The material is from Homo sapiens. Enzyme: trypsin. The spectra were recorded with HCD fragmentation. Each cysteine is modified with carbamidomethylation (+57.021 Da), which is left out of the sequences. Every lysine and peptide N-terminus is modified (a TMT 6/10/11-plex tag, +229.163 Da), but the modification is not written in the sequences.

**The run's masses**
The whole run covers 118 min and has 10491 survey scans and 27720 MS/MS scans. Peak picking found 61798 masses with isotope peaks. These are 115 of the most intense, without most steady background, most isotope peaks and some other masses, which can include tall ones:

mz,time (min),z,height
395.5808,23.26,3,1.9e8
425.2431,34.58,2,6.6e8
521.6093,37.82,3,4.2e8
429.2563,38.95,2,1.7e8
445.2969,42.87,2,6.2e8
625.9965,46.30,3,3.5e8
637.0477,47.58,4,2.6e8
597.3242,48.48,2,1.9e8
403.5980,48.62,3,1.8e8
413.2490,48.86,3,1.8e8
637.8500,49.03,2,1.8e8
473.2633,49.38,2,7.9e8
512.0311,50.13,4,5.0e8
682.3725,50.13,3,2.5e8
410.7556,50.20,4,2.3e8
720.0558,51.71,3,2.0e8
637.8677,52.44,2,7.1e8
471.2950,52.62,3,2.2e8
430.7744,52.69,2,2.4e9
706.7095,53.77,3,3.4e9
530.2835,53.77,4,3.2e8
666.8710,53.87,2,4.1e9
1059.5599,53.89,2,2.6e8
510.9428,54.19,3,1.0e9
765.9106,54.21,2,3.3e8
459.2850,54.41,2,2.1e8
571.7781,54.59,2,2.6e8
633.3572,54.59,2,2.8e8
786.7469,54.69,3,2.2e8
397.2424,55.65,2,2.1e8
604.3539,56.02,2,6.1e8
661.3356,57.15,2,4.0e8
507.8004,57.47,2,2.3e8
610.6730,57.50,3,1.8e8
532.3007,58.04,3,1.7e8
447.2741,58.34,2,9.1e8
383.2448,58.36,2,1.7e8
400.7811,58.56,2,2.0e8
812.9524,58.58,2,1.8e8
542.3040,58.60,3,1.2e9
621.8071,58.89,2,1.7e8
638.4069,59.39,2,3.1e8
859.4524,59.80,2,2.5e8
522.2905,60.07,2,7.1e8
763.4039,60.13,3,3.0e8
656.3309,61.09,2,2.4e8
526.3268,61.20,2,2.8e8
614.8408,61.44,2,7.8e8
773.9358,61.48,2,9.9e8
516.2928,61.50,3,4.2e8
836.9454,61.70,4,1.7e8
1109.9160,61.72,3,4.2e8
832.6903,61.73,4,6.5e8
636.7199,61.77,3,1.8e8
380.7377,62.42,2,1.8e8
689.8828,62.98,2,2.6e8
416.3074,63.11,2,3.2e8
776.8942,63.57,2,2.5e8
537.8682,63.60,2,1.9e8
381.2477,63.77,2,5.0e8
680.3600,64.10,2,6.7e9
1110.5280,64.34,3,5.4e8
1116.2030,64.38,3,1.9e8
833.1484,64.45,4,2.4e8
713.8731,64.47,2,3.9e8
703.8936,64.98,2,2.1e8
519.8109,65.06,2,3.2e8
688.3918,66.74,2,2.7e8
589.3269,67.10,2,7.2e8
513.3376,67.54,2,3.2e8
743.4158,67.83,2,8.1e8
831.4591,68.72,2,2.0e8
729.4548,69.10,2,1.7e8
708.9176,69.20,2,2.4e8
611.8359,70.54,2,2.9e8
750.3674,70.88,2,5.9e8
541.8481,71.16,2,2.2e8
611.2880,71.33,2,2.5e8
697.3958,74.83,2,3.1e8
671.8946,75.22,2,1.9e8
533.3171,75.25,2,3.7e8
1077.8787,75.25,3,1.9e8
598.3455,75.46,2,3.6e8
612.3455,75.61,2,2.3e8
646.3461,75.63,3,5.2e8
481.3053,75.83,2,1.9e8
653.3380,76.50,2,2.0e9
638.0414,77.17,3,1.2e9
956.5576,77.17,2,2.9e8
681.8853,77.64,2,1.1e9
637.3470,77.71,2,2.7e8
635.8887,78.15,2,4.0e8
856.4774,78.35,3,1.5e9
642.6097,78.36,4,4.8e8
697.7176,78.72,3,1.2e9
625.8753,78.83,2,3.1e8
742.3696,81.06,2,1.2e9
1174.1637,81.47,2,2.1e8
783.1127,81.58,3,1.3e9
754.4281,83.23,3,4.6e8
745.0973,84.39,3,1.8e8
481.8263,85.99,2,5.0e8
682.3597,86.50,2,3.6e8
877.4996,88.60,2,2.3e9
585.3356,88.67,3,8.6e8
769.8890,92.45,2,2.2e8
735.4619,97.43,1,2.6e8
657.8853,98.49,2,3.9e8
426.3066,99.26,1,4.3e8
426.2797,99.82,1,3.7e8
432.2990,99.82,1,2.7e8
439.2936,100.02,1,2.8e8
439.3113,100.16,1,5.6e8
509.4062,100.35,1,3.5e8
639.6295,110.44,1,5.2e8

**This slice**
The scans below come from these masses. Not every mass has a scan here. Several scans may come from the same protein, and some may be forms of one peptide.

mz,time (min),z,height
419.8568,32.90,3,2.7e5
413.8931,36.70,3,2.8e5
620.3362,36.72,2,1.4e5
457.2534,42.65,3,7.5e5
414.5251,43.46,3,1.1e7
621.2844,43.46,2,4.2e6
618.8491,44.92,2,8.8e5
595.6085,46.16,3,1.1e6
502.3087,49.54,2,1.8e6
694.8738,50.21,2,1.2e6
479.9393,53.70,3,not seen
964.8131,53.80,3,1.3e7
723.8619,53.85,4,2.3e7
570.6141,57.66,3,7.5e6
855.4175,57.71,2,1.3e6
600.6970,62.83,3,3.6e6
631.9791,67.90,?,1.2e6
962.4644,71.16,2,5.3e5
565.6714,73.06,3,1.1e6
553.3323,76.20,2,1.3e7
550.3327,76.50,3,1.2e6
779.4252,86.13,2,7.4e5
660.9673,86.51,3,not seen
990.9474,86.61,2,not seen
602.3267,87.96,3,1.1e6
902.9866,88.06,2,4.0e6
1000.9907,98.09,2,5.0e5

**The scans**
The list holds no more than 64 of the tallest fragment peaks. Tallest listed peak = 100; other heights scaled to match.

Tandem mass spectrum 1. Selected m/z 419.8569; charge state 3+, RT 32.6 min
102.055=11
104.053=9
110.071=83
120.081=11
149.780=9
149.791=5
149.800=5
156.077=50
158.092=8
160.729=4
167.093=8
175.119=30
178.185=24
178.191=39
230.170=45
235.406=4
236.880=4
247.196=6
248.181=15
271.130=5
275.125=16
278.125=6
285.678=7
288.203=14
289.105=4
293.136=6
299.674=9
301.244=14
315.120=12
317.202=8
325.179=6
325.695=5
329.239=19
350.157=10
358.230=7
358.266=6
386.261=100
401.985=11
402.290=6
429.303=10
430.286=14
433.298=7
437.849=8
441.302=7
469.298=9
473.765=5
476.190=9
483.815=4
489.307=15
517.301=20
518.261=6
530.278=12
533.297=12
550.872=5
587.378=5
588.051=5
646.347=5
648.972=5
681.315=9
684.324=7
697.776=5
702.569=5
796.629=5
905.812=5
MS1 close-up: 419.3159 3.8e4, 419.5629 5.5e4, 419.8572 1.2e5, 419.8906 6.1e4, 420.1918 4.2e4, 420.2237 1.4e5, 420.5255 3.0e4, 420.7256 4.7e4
Fragment matches:
ion	m/z
y1+	156.077
y2+	293.136
y3+	350.157
b1+	329.239
b2+	386.261
b3+	517.301
b4+	646.347
y2-H2O+	275.125
a1+	301.244
a2+	358.266
a3+	489.307
immonium E	102.055
immonium M	104.053
immonium H	110.071
cleaved tag	230.170
Candidate: VGMEDM[+15.9949]GHH (confidence 85%) or VGM[+15.9949]EDMGHH (confidence 15%)

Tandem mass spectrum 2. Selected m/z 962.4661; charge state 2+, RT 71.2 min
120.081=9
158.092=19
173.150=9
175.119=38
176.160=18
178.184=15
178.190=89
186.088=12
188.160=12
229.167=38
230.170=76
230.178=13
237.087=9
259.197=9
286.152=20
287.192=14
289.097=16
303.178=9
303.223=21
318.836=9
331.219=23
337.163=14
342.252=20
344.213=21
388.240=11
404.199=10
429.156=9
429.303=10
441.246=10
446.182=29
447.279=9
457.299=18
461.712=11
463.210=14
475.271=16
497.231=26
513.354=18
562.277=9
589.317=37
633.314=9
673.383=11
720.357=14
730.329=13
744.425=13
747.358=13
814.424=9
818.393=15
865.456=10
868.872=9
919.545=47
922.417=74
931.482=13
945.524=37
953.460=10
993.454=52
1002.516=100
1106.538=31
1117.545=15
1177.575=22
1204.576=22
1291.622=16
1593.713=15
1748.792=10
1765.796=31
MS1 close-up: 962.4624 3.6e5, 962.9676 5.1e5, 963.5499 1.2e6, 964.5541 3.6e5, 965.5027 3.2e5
Fragment matches:
ion	m/z
y1+	175.119
y2+	303.178
y3+	463.210
y4+	562.277
y5+	633.314
y6+	747.358
y7+	818.393
y8+	931.482
y9+	1002.516
y10+	1117.545
y11+	1204.576
y15+	1593.713
b1+	331.219
b2+	388.240
b3+	475.271
b4+	589.317
b5+	720.357
b7+	922.417
b8+	993.454
b9+	1106.538
b10+	1177.575
b11+	1291.622
y1-NH3+	158.092
y2-NH3+	286.152
y3-NH3+	446.182
y6-NH3+	730.329
a1+	303.223
a3+	447.279
parent-H2O++	953.460
internal-AN	186.088
internal-CQ	289.097
cleaved tag	230.170
Candidate: TGSNMSDALANAVCQR (confidence 99%)

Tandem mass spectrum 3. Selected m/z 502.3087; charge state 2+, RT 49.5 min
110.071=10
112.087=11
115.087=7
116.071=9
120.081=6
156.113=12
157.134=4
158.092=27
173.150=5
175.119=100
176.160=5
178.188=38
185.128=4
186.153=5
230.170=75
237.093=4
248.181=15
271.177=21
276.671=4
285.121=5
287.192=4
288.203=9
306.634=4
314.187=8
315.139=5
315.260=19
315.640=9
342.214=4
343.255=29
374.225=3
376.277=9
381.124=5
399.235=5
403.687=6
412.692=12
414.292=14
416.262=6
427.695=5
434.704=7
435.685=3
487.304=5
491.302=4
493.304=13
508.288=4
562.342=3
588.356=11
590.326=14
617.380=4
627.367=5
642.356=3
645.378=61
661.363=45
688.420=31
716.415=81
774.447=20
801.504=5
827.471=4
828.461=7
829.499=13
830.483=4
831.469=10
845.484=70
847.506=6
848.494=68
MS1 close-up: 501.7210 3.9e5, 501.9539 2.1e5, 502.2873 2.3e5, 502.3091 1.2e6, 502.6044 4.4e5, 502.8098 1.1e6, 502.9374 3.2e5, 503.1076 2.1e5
Fragment matches:
ion	m/z
y1+	175.119
y2+	288.203
y4+	416.262
y6+	590.326
y7+	661.363
b1+	343.255
b2+	414.292
b4+	588.356
b5+	645.378
b6+	716.415
b7+	829.499
y1-NH3+	158.092
y2-NH3+	271.177
y3-NH3+	342.214
y4-NH3+	399.235
b5-H2O+	627.367
a1+	315.260
a5+	617.380
a6+	688.420
a7+	801.504
parent-H2O++	493.304
internal-AL-CO	157.134
internal-AL	185.128
immonium R-NH3	112.087
cleaved tag	230.170
Candidate: LASSGALR (confidence 95%)

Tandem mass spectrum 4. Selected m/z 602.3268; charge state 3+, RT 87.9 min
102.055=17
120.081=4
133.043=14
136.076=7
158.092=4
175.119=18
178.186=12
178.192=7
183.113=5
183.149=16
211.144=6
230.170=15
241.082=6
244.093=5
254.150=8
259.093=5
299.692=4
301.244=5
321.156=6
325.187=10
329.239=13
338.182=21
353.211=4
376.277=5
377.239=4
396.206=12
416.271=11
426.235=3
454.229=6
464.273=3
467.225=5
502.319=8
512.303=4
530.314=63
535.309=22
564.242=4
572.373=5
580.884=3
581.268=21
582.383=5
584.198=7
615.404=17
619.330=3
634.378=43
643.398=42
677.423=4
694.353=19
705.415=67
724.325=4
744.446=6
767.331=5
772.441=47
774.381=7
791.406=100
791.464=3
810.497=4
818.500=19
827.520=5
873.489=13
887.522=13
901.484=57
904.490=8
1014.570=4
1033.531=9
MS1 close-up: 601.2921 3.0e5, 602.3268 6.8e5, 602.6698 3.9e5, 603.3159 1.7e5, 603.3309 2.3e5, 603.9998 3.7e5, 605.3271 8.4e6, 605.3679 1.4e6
Fragment matches:
ion	m/z
y1+	175.119
y2+	338.182
y3+	467.225
y4+	581.268
y5+	694.353
y6+	791.406
y6++	396.206
y7+	904.490
y8+	1033.531
b1+	329.239
b2+	416.271
b3+	530.314
b4+	643.398
b5+	772.441
b6+	901.484
b7+	1014.570
y1-NH3+	158.092
y2-NH3+	321.156
y4-NH3+	564.242
y6-NH3+	774.381
b3-H2O+	512.303
a1+	301.244
a3+	502.319
a4+	615.404
a5+	744.446
a6+	873.489
internal-LP-CO	183.149
internal-LP	211.144
internal-EE-H2O	241.082
internal-NE	244.093
internal-EE	259.093
internal-PLN	325.187
internal-PLNE	454.229
immonium E	102.055
immonium Y	136.076
cleaved tag	230.170
Candidate: VSNLEELPLNEYR (confidence 99%)

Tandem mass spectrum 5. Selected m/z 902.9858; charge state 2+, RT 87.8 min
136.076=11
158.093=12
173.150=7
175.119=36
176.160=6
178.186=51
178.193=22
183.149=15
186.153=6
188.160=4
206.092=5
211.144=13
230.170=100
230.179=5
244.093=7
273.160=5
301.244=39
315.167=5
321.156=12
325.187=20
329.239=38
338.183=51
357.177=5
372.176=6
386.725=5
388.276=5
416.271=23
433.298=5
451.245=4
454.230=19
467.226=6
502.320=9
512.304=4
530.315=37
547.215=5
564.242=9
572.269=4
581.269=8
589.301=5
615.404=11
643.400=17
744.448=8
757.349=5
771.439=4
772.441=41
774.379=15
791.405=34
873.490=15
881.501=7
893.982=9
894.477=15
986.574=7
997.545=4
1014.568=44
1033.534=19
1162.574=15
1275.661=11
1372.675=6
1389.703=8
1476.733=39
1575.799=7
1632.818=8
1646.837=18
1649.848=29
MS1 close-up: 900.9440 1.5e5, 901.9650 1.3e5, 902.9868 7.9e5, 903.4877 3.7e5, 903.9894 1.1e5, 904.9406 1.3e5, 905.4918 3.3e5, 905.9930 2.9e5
The same neutral mass as scan 4, in a different charge state and at about the same time. Recurring here: that scan's b5+, b7+, y1+, y2+, y3+, y4+, y6+ and y8+.
Fragment matches:
ion	m/z
y1+	175.119
y2+	338.183
y3+	467.226
y4+	581.269
y6+	791.405
y8+	1033.534
y9+	1162.574
y10+	1275.661
y11+	1389.703
y12+	1476.733
b1+	329.239
b2+	416.271
b3+	530.315
b4+	643.400
b5+	772.441
b7+	1014.568
y1-NH3+	158.093
y2-NH3+	321.156
y4-NH3+	564.242
y6-NH3+	774.379
y11-NH3+	1372.675
b3-H2O+	512.304
b7-NH3+	997.545
a1+	301.244
a2+	388.276
a3+	502.320
a4+	615.404
a5+	744.448
a7+	986.574
parent-H2O++	893.982
parent-NH3++	894.477
internal-LP-CO	183.149
internal-LP	211.144
internal-NE	244.093
internal-SNL	315.167
internal-PLN	325.187
internal-NLE	357.177
internal-LEE	372.176
internal-PLNE	454.230
immonium Y	136.076
cleaved tag	230.170
Candidate: VSNLEELPLNEYR (confidence 99%)

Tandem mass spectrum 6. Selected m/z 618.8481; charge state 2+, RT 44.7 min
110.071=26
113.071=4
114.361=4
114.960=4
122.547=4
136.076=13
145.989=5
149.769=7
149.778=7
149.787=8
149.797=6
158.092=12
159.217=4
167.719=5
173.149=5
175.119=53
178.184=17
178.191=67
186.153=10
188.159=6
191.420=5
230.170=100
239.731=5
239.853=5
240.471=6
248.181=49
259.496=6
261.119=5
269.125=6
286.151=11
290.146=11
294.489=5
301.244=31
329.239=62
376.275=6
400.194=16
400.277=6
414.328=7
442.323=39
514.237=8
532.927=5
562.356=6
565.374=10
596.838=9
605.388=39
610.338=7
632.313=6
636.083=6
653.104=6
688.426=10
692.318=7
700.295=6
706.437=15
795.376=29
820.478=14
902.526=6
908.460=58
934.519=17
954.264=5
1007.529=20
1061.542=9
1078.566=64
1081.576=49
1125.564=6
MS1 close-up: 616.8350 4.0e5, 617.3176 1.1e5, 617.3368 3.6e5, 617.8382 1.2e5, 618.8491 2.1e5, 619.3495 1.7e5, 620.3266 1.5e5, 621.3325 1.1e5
Fragment matches:
ion	m/z
y1+	175.119
y5+	632.313
y6+	795.376
y7+	908.460
b1+	329.239
b2+	442.323
b3+	605.388
b4+	706.437
b5+	820.478
b6+	934.519
y1-NH3+	158.092
y2-NH3+	286.151
y3-NH3+	400.194
y4-NH3+	514.237
b4-H2O+	688.426
a1+	301.244
a2+	414.328
parent-NH3++	610.338
immonium Y	136.076
cleaved tag	230.170
Candidate: VIYTNNQR (confidence 99%)

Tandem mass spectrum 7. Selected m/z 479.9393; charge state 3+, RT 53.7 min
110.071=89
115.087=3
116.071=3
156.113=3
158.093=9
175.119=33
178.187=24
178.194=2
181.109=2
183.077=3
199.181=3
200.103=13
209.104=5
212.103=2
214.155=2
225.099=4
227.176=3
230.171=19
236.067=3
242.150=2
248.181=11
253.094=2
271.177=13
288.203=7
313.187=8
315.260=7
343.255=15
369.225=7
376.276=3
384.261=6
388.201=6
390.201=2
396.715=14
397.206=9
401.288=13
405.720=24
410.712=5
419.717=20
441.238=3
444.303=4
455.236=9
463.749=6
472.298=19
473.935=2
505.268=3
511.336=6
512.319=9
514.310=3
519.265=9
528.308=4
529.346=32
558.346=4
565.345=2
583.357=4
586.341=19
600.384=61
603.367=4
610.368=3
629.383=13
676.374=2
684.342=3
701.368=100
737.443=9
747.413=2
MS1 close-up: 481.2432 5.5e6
Fragment matches:
ion	m/z
y1+	175.119
y2+	288.203
y3+	401.288
y4+	529.346
y5+	600.384
y6+	737.443
y6++	369.225
b1+	343.255
b2+	472.298
b3+	586.341
b4+	701.368
b5++	419.717
b6++	455.236
b7++	519.265
y1-NH3+	158.093
y2-NH3+	271.177
y3-NH3+	384.261
y4-H2O+	511.336
y4-NH3+	512.319
y5-NH3+	583.357
b4-NH3+	684.342
b5-H2O++	410.712
a1+	315.260
a2+	444.303
a3+	558.346
parent-H2O+++	473.935
internal-HA-CO	181.109
internal-LL-CO	199.181
internal-AQ	200.103
internal-HA	209.104
internal-QL-CO	214.155
internal-N[+0.9840]H-CO	225.099
internal-LL	227.176
internal-QL	242.150
internal-N[+0.9840]H	253.094
internal-AQL	313.187
immonium H	110.071
cleaved tag	230.171
Candidate: LENN[+0.9840]HAQLLR (confidence 98%)

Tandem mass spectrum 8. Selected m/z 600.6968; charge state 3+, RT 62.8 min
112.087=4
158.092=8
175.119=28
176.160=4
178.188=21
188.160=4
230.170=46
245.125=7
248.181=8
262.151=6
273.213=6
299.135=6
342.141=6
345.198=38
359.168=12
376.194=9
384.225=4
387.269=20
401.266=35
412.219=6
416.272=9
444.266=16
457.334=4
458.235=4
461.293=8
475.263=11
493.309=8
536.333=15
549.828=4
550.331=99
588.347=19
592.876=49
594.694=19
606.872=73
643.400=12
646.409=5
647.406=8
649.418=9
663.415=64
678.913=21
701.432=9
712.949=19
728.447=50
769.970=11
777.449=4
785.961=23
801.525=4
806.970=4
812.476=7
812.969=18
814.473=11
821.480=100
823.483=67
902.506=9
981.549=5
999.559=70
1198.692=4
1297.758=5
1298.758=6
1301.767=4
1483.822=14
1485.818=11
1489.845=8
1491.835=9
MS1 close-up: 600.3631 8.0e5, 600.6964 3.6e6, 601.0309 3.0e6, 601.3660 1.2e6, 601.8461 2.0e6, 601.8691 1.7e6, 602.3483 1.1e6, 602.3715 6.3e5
Fragment matches:
ion	m/z
y1+	175.119
y2+	262.151
y3+	376.194
y4+	475.263
y5+	588.347
y6+	701.432
y8+	902.506
y9+	999.559
y10++	678.913
y11++	728.447
b1+	345.198
b2+	444.266
b3+	801.525
b3++	401.266
b5++	493.309
b6++	550.331
b7++	606.872
b8++	663.415
b9++	712.949
b10++	769.970
y1-NH3+	158.092
y2-NH3+	245.125
y3-NH3+	359.168
y4-NH3+	458.235
y9-H2O+	981.549
a2+	416.272
parent-H2O+++	594.694
internal-PSN	299.135
internal-PSNI	412.219
internal-VK	457.334
immonium R-NH3	112.087
cleaved tag	230.170
Candidate: DVKPSNILVNSR (confidence 99%)

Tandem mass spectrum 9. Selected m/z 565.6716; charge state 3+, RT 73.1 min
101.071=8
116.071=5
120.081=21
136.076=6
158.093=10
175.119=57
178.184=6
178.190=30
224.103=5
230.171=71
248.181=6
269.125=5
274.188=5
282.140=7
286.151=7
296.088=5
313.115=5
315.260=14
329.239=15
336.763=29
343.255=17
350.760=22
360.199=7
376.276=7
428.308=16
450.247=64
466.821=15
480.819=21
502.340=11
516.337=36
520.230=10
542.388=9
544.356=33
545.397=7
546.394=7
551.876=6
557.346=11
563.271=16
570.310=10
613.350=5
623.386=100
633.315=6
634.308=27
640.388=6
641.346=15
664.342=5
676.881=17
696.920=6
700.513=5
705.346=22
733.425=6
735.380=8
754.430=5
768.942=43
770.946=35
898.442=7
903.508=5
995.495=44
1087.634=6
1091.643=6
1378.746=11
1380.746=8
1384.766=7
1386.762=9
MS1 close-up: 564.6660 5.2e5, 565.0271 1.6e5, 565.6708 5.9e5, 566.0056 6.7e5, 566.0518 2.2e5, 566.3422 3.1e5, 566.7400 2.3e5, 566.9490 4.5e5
Fragment matches:
ion	m/z
y1+	175.119
y3+	450.247
y5+	664.342
y6+	735.380
y7+	898.442
y8+	995.495
y9++	676.881
b1+	343.255
b2+	700.513
b2++	350.760
b4++	480.819
b5++	516.337
b7++	623.386
b8++	696.920
y1-NH3+	158.093
y2-NH3+	286.151
a1+	315.260
immonium Q	101.071
immonium F	120.081
immonium Y	136.076
cleaved tag	230.171
Candidate: LKPYAVDFQR (confidence 99%)

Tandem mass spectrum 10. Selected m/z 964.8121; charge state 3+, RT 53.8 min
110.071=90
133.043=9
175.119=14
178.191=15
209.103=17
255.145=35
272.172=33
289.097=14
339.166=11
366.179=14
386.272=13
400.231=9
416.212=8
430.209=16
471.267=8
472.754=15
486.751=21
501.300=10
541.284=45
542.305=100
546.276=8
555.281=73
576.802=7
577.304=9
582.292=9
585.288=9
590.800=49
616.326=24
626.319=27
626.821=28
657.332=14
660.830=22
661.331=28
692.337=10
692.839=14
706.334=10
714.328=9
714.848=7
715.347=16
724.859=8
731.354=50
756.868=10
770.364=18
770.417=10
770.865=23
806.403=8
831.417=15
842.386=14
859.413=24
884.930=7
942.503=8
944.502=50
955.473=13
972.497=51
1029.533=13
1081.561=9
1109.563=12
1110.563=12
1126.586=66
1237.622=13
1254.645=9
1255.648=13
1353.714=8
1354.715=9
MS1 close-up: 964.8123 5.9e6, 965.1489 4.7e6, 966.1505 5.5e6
Fragment matches:
ion	m/z
y1+	175.119
y2+	272.172
y3+	400.231
y4+	471.267
y5+	542.305
y6+	657.332
y7+	770.417
y9+	942.503
y10+	1029.533
y11+	1126.586
y12+	1254.645
y13+	1353.714
b1+	386.272
b2+	501.300
b3+	616.326
b4+	731.354
b4++	366.179
b6+	859.413
b6++	430.209
b7+	972.497
b7++	486.751
b8+	1109.563
b8++	555.281
b9++	590.800
b10++	626.319
b11++	706.334
b12++	770.364
y2-NH3+	255.145
y12-NH3+	1237.622
b4-NH3+	714.328
b6-NH3+	842.386
b7-NH3+	955.473
b8-H2O++	546.276
b9-NH3++	582.292
a6+	831.417
a7+	944.502
a8+	1081.561
internal-HA	209.103
internal-CQ	289.097
internal-PSATLD	585.288
immonium H	110.071
immonium C(cam)	133.043
b10++ M+1	626.821
b12++ M+1	770.865
b8+ M+1	1110.563
y12+ M+1	1255.648
y13+ M+1	1354.715
Candidate: RDDDGALHAACQVQPSATLDAAQPR (confidence 99%)

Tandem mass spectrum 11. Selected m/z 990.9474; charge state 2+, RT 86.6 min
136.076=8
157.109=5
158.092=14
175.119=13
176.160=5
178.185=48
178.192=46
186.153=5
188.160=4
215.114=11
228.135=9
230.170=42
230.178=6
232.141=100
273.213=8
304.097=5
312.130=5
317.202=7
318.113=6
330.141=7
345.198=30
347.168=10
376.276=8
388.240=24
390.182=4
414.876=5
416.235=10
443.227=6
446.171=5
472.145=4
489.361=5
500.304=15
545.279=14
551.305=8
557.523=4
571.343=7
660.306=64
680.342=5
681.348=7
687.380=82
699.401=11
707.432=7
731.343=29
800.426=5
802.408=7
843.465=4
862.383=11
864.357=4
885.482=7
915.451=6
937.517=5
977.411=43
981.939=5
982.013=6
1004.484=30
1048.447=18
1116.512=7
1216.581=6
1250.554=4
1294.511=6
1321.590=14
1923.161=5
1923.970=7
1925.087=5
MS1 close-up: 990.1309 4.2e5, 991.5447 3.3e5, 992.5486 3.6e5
Fragment matches:
ion	m/z
y1+	175.119
y2+	232.141
y3+	347.168
y7+	687.380
y8+	802.408
y10+	1004.484
y12+	1250.554
y13+	1321.590
b1+	345.198
b2+	416.235
b3+	545.279
b4+	660.306
b5+	731.343
b6+	862.383
b7+	977.411
b8+	1048.447
b10+	1294.511
y1-H2O+	157.109
y1-NH3+	158.092
y2-NH3+	215.114
y3-NH3+	330.141
y4-NH3+	443.227
a1+	317.202
a2+	388.240
parent-H2O++	981.939
internal-GAV	228.135
internal-MDG	304.097
internal-DAM	318.113
cleaved tag	230.170
Candidate: DAEDAMDAMDGAVLDGR (confidence 99%)

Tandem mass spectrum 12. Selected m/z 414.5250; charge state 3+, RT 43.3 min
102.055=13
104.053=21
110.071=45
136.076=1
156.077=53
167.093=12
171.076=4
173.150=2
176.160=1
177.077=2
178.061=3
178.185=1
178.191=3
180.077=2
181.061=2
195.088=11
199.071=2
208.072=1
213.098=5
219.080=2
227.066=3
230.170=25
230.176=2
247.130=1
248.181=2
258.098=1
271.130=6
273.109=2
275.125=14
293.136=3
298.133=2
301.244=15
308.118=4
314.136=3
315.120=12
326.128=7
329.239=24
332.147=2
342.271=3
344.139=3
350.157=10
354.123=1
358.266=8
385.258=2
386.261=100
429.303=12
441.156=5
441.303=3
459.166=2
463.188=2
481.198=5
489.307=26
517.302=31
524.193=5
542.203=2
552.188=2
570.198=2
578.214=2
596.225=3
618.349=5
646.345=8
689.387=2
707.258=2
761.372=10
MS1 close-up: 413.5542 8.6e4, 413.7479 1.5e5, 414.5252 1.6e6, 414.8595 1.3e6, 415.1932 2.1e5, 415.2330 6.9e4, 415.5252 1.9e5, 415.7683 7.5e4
Compared with scan 1, this peptide measures about 16.00 Da lighter. The peaks in common include that scan's b1+, b2+, b3+, b4+, y1+, y2+ and y3+.
Fragment matches:
ion	m/z
y1+	156.077
y2+	293.136
y3+	350.157
y4+	481.198
y5+	596.225
b1+	329.239
b2+	386.261
b3+	517.302
b4+	646.345
b5+	761.372
y2-H2O+	275.125
y3-H2O+	332.147
y4-H2O+	463.188
y5-H2O+	578.214
y6-H2O+	707.258
a1+	301.244
a2+	358.266
a3+	489.307
a4+	618.349
internal-GH-CO	167.093
internal-GH	195.088
internal-MGH	326.128
internal-DMGH	441.156
immonium E	102.055
immonium M	104.053
immonium H	110.071
cleaved tag	230.170
Candidate: VGMEDMGHH (confidence 99%)

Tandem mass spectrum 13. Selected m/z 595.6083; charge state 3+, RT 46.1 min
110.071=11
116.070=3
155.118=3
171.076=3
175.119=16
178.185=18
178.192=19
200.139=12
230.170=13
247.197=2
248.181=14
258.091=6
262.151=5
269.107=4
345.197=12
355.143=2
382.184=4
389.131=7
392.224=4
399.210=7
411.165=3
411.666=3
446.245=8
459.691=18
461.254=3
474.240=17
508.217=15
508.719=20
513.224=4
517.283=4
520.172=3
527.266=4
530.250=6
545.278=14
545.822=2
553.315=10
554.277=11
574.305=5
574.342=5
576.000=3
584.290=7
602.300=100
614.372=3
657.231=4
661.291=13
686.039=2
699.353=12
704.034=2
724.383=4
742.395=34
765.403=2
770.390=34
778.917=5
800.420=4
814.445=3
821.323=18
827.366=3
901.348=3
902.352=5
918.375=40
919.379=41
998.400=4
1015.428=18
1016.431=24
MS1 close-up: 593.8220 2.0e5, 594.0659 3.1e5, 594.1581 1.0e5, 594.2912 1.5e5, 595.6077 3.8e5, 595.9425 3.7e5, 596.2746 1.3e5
Fragment matches:
ion	m/z
y1+	175.119
y2+	262.151
y3+	399.210
y4+	530.250
y5+	661.291
y6+	821.323
y6++	411.165
y7+	918.375
y7++	459.691
y8+	1015.428
y8++	508.217
b1+	345.197
b2+	474.240
b3+	545.278
b4+	602.300
b5+	699.353
b6+	770.390
y3-NH3+	382.184
y4-NH3+	513.224
y7-NH3+	901.348
y8-NH3+	998.400
b3-H2O+	527.266
b4-H2O+	584.290
a2+	446.245
a3+	517.283
a4+	574.305
a6+	742.395
internal-PC	258.091
internal-MH	269.107
internal-PPC	355.143
internal-PCM	389.131
internal-PCMM	520.172
internal-PCMMH	657.231
immonium H	110.071
cleaved tag	230.170
y6++ M+1	411.666
y7+ M+1	919.379
Candidate: DEAGPAPPCMMHSR (confidence 99%)

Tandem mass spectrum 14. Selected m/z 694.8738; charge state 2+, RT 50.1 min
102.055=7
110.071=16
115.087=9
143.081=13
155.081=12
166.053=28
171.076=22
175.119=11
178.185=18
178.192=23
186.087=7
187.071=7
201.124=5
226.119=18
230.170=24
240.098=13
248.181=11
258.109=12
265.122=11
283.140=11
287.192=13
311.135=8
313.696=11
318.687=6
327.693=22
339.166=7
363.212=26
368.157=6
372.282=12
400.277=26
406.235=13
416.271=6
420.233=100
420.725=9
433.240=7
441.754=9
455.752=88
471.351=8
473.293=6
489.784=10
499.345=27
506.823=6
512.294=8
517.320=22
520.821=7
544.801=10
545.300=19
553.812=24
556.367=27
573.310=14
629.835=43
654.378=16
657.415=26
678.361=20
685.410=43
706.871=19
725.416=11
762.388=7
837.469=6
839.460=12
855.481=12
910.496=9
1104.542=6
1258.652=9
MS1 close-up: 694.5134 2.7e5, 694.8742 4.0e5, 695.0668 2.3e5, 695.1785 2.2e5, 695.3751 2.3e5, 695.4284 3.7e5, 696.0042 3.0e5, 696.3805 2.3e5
Fragment matches:
ion	m/z
y1+	166.053
y2+	265.122
b2+	416.271
b3+	517.320
b4+	654.378
b5+	725.416
b5++	363.212
b6+	839.460
b6++	420.233
b7+	910.496
b7++	455.752
b8++	512.294
y1-CH4SO+	102.055
y2-CH4SO+	201.124
b9-H2O++	553.812
immonium H	110.071
cleaved tag	230.170
Candidate: SVTHANALTVM[+15.9949] (confidence 99%)

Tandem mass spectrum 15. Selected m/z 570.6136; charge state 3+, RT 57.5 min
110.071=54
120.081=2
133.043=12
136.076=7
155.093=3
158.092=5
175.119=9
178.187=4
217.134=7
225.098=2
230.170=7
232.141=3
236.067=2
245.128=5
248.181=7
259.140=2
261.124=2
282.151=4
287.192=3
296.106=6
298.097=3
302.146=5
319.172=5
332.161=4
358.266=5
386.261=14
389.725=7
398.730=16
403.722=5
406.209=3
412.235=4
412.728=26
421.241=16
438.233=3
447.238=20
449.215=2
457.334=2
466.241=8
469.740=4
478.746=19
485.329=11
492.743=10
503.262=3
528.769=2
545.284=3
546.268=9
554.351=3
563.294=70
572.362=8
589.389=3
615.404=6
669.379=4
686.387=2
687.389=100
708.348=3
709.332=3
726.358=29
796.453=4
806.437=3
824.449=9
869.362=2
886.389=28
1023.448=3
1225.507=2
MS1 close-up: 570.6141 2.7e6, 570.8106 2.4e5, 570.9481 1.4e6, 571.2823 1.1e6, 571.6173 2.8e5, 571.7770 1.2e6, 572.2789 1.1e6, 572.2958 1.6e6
Fragment matches:
ion	m/z
y1+	175.119
y2+	232.141
y3+	319.172
y4+	466.241
y5+	563.294
y5++	282.151
y6+	726.358
y7+	886.389
y8+	1023.448
y10+	1225.507
b1+	287.192
b2+	386.261
b3+	485.329
b4+	572.362
b5+	687.389
b6+	824.449
b6++	412.728
b7++	492.743
y1-NH3+	158.092
y3-NH3+	302.146
y4-NH3+	449.215
y5-H2O+	545.284
y5-NH3+	546.268
y6-H2O+	708.348
y6-NH3+	709.332
y7-NH3+	869.362
b4-H2O+	554.351
b5-H2O+	669.379
b6-H2O+	806.437
b6-H2O++	403.722
a2+	358.266
a3+	457.334
a6+	796.453
internal-PF-CO	217.134
internal-PF	245.128
internal-YP	261.124
internal-HC	298.097
internal-PFS	332.161
immonium H	110.071
immonium F	120.081
immonium C(cam)	133.043
immonium Y	136.076
cleaved tag	230.170
Candidate: GVVSDHCYPFSGR (confidence 99%)

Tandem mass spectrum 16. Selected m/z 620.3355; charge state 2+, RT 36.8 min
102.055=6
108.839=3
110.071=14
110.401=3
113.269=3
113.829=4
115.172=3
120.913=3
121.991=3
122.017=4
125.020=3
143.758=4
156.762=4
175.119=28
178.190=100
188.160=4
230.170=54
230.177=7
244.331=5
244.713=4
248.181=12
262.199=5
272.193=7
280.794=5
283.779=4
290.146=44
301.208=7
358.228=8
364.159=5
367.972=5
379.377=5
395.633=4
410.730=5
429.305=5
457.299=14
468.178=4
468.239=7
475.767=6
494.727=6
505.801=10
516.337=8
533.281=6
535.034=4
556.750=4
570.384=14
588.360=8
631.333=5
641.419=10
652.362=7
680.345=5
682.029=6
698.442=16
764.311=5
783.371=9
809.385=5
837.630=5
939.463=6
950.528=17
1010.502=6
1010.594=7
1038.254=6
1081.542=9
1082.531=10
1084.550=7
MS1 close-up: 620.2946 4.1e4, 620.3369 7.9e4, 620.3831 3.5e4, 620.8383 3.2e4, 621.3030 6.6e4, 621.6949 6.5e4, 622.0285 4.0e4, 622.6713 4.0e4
Fragment matches:
ion	m/z
y1+	175.119
y2+	290.146
y7+	783.371
y9+	939.463
b1+	301.208
b2+	358.228
b3+	457.299
b4+	570.384
b5+	641.419
b6+	698.442
b8+	950.528
b8++	475.767
b9++	533.281
a3+	429.305
immonium H	110.071
cleaved tag	230.170
Candidate: AGVLAGHDN[+0.9840]R (confidence 99%)

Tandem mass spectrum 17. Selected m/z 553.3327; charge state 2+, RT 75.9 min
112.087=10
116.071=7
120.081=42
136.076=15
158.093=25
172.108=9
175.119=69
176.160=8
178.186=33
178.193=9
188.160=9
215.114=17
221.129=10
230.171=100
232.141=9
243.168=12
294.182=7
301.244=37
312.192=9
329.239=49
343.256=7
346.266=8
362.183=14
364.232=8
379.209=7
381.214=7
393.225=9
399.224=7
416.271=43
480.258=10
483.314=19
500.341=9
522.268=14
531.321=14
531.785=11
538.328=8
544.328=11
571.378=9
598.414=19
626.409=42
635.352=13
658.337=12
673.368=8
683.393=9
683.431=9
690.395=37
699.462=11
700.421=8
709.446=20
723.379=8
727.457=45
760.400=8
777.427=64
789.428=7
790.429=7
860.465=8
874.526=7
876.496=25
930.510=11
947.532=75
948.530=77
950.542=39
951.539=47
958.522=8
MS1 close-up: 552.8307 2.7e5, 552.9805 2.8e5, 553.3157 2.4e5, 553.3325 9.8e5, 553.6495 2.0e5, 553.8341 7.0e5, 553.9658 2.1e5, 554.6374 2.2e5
Fragment matches:
ion	m/z
y1+	175.119
y2+	232.141
y3+	379.209
y4+	480.258
y6+	690.395
y7+	777.427
b1+	329.239
b2+	416.271
b4+	626.409
b5+	727.457
b6+	874.526
y1-NH3+	158.093
y2-NH3+	215.114
y3-NH3+	362.183
y6-NH3+	673.368
y7-NH3+	760.400
b5-H2O+	709.446
a1+	301.244
a4+	598.414
a5+	699.462
parent-H2O++	544.328
internal-PLT-H2O	294.182
internal-PLT	312.192
internal-SPLT	399.224
immonium R-NH3	112.087
immonium F	120.081
cleaved tag	230.171
Candidate: VSPLTFGR (confidence 99%)

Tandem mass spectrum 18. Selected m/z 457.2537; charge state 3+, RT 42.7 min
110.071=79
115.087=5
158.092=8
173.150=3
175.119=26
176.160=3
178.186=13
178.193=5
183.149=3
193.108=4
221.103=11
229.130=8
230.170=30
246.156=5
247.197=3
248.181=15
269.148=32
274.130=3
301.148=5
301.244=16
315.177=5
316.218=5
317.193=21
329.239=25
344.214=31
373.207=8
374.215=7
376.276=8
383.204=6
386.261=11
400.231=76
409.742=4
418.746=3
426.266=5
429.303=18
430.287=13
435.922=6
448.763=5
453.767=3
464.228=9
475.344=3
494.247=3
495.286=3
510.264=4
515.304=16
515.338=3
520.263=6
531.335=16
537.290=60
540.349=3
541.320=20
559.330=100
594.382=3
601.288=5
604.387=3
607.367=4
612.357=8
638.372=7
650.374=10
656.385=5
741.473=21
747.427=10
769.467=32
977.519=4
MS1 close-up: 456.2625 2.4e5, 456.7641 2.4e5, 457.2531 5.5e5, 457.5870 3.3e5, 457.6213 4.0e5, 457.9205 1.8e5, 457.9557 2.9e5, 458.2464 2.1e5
Fragment matches:
ion	m/z
y1+	175.119
y2+	246.156
y3+	317.193
y4+	464.228
y5+	601.288
y5++	301.148
b1+	329.239
b3+	559.330
b4+	656.385
b5+	769.467
b6++	453.767
y1-NH3+	158.092
y2-NH3+	229.130
y4-CH4SO+	400.231
y5-CH4SO+	537.290
y5-CH4SO++	269.148
y6-CH4SO+	650.374
y7-CH4SO+	747.427
y9-CH4SO+	977.519
b3-H2O+	541.320
b4-H2O+	638.372
a1+	301.244
a2+	430.287
a3+	531.335
a5+	741.473
parent-CH4SO+++	435.922
immonium H	110.071
cleaved tag	230.170
Candidate: VETPLHM[+15.9949]AAR (confidence 99%)

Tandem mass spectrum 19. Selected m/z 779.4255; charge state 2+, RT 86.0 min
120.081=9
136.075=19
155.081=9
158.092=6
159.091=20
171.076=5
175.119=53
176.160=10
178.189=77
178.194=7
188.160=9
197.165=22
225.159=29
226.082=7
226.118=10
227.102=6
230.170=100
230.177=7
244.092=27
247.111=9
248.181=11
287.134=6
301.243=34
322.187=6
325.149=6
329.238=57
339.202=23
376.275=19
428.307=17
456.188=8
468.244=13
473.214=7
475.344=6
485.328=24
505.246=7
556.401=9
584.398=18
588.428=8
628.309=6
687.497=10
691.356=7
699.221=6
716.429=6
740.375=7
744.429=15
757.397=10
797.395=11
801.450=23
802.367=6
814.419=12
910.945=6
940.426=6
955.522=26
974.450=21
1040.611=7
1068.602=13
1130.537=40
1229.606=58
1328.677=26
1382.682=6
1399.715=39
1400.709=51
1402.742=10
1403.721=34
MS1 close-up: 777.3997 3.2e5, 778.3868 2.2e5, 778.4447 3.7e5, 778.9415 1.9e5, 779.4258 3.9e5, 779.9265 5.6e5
Fragment matches:
ion	m/z
y1+	175.119
y6+	757.397
y7+	814.419
y8+	974.450
y10+	1130.537
y11+	1229.606
b1+	329.238
b2+	428.307
b3+	485.328
b4+	584.398
b5+	744.429
b6+	801.450
b8+	955.522
b9+	1068.602
y1-NH3+	158.092
y2-NH3+	287.134
y3-NH3+	473.214
y6-NH3+	740.375
y7-NH3+	797.395
a1+	301.243
a4+	556.401
a5+	716.429
a9+	1040.611
internal-GP	155.081
immonium W	159.091
cleaved tag	230.170
Candidate: VVGVCGPGLWER (confidence 99%)

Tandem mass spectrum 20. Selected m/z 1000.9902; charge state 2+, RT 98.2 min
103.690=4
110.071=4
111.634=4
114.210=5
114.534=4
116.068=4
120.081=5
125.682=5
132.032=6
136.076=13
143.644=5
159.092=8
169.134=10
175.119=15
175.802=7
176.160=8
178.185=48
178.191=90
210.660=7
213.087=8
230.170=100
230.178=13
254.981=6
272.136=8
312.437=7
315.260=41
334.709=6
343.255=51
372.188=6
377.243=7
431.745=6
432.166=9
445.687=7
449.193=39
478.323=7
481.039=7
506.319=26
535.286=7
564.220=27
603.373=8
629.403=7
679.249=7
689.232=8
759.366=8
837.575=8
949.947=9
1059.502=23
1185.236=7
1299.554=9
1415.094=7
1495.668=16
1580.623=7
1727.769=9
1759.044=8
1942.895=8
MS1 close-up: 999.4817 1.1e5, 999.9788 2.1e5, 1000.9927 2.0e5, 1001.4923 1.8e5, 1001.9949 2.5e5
Fragment matches:
ion	m/z
y1+	175.119
y3+	449.193
y4+	564.220
y5+	679.249
y10+	1299.554
y12+	1495.668
b1+	343.255
b2+	506.319
b3+	603.373
y2-NH3+	272.136
y3-NH3+	432.166
a1+	315.260
a2+	478.323
immonium Y	136.076
immonium W	159.092
cleaved tag	230.170
Candidate: IYPVLGTYWDN[+0.9840]CNR (confidence 99%)

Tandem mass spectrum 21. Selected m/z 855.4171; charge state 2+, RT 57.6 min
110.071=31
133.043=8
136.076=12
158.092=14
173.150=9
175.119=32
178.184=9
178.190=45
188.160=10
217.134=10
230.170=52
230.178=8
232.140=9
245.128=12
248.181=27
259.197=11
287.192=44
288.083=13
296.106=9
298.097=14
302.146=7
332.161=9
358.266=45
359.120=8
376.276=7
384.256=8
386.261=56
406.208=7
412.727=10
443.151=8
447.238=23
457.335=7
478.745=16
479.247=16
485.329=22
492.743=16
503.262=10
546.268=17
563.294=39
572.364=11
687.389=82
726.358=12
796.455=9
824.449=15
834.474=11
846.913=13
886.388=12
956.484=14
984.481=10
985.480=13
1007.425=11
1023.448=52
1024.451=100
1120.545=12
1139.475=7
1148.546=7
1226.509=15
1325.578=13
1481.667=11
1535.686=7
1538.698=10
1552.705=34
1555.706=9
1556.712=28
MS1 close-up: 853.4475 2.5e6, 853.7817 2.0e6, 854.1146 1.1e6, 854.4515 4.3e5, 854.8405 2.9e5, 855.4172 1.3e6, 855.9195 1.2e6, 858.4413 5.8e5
Same neutral mass as scan 15, at another charge and at about the same time. Shared peaks include that scan's b6++, b7++, y1+, y2+, y5+, y6+, y7+ and y8+.
Fragment matches:
ion	m/z
y1+	175.119
y2+	232.140
y5+	563.294
y6+	726.358
y7+	886.388
y8+	1023.448
b1+	287.192
b2+	386.261
b3+	485.329
b4+	572.364
b5+	687.389
b6+	824.449
b6++	412.727
b7+	984.481
b7++	492.743
y1-NH3+	158.092
y3-NH3+	302.146
y5-NH3+	546.268
a1+	259.197
a2+	358.266
a3+	457.335
a6+	796.455
a7+	956.484
parent-NH3++	846.913
internal-PF-CO	217.134
internal-PF	245.128
internal-HC	298.097
internal-PFS	332.161
immonium H	110.071
immonium C(cam)	133.043
immonium Y	136.076
cleaved tag	230.170
Candidate: GVVSDHCYPFSGR (confidence 99%)

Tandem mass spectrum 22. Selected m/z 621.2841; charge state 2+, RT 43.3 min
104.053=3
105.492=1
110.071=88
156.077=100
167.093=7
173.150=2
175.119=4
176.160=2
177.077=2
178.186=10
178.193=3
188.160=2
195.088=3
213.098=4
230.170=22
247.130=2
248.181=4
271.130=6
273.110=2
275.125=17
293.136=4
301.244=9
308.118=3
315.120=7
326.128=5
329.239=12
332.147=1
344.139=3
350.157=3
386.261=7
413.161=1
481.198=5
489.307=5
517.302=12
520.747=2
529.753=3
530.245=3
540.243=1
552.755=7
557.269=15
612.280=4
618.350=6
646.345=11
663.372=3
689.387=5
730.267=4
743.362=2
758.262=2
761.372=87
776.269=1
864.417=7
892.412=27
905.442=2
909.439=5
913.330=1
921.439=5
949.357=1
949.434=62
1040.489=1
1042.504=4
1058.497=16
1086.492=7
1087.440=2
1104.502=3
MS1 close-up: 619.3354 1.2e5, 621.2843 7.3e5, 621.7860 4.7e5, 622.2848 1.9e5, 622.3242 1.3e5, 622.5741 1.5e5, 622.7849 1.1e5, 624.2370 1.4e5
Same neutral mass as scan 12, at another charge and at about the same time. Recurring here: scan 12's b2+, b3+, b4+, b5+, y1+, y2+, y3+ and y4+.
Fragment matches:
ion	m/z
y1+	156.077
y2+	293.136
y3+	350.157
y4+	481.198
y8+	913.330
b1+	329.239
b2+	386.261
b3+	517.302
b4+	646.345
b5+	761.372
b6+	892.412
b7+	949.434
b8+	1086.492
y2-H2O+	275.125
y3-H2O+	332.147
b5-H2O+	743.362
a1+	301.244
a3+	489.307
a4+	618.350
a6+	864.417
a7+	921.439
a8+	1058.497
parent-H2O++	612.280
internal-GH-CO	167.093
internal-GH	195.088
internal-MGH	326.128
immonium M	104.053
immonium H	110.071
cleaved tag	230.170
Candidate: VGMEDMGHH (confidence 99%)

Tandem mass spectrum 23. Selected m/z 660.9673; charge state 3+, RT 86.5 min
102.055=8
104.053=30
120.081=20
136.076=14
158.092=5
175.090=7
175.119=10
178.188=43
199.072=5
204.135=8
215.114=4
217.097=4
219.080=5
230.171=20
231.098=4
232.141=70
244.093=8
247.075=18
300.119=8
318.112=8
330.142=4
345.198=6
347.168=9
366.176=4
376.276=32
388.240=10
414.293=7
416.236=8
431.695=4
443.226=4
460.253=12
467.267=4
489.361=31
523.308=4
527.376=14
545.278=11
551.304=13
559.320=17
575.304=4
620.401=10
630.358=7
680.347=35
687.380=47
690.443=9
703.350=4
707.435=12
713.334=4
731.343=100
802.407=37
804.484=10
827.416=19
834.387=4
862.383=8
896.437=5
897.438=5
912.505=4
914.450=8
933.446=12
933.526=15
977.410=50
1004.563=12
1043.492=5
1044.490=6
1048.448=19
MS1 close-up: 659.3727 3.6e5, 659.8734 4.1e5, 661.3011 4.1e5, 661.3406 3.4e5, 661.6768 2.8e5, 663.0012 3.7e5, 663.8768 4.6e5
Same neutral mass as scan 11, at another charge and at about the same time. Recurring here: scan 11's b6+, b7+, b8+, y1+, y2+, y3+, y7+ and y8+.
Fragment matches:
ion	m/z
y1+	175.119
y2+	232.141
y3+	347.168
y4+	460.253
y5+	559.320
y6+	630.358
y7+	687.380
y8+	802.407
y9+	933.446
b1+	345.198
b2+	416.236
b3+	545.278
b5+	731.343
b6+	862.383
b7+	977.410
b8+	1048.448
y1-NH3+	158.092
y2-NH3+	215.114
y3-NH3+	330.142
y4-NH3+	443.226
b5-H2O+	713.334
a2+	388.240
a5+	703.350
a6+	834.387
internal-MD-CO	219.080
internal-DGA	244.093
internal-MD	247.075
internal-DAM	318.112
immonium E	102.055
immonium M	104.053
cleaved tag	230.171
Candidate: DAEDAMDAMDGAVLDGR (confidence 99%)
Probably mixed in: SAYEFSETESMLK, 3+, precursor 660.67. Ions: y1+ 376.276, y2+ 489.361, b3+ 551.304, y3+ 620.401, b4+ 680.347, y4+ 707.435, b5+ 827.416, b6+ 914.450, b7+ 1043.492

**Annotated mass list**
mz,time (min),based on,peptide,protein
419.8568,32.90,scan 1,VGMEDM[+15.9949]GHH (site uncertain),TINAGL1
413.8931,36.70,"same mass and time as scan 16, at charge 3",AGVLAGHDN[+0.9840]R,GNB1 (or a close relative)
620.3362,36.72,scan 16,AGVLAGHDN[+0.9840]R,GNB1 (or a close relative)
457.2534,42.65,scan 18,VETPLHM[+15.9949]AAR,ANK1
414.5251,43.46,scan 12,VGMEDMGHH,TINAGL1
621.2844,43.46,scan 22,VGMEDMGHH,TINAGL1
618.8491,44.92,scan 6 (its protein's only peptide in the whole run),VIYTNNQR,PLVAP (rests on one peptide)
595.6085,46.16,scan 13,DEAGPAPPCMMHSR,TINAGL1
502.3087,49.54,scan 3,LASSGALR,AIFM2
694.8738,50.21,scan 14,SVTHANALTVM[+15.9949],SLC4A1 (or a close relative)
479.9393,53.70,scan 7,LENN[+0.9840]HAQLLR,CAVIN2
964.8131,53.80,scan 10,RDDDGALHAACQVQPSATLDAAQPR,SOD3
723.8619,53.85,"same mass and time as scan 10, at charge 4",RDDDGALHAACQVQPSATLDAAQPR,SOD3
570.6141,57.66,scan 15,GVVSDHCYPFSGR,TINAGL1
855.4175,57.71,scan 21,GVVSDHCYPFSGR,TINAGL1
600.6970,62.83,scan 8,DVKPSNILVNSR,MAP2K1 (or a close relative)
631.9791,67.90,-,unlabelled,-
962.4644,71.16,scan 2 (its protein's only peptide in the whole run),TGSNMSDALANAVCQR,LIMS2 (rests on one peptide)
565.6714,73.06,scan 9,LKPYAVDFQR,GBE1
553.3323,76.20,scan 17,VSPLTFGR,CAVIN2
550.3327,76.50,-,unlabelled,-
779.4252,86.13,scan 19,VVGVCGPGLWER,SOD3
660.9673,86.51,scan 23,DAEDAMDAMDGAVLDGR,SRSF2
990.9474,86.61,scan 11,DAEDAMDAMDGAVLDGR,SRSF2
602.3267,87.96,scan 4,VSNLEELPLNEYR,AIFM2
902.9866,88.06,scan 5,VSNLEELPLNEYR,AIFM2
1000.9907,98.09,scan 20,IYPVLGTYWDN[+0.9840]CNR,TINAGL1

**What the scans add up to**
- Scans 1, 12, 13, 15, 20, 21 and 22: 4 peptides of Tubulointerstitial nephritis antigen-like (TINAGL1, Q9GZM7). These scans cover residues 111-124, 286-298, 301-314 and 459-467 of its 467 residues.
- Scans 3, 4 and 5: 2 peptides of Ferroptosis suppressor protein 1 (AIFM2, Q9BRQ8). These scans cover residues 209-221 and 260-267 of its 373 residues.
- Scans 7 and 17: 2 peptides of Caveolae-associated protein 2 (CAVIN2, O95810). These scans cover residues 142-151 and 292-299 of its 425 residues.
- Scans 10 and 19: 2 peptides of Extracellular superoxide dismutase [Cu-Zn] (SOD3, P08294). These scans cover residues 53-77 and 209-220 of its 240 residues.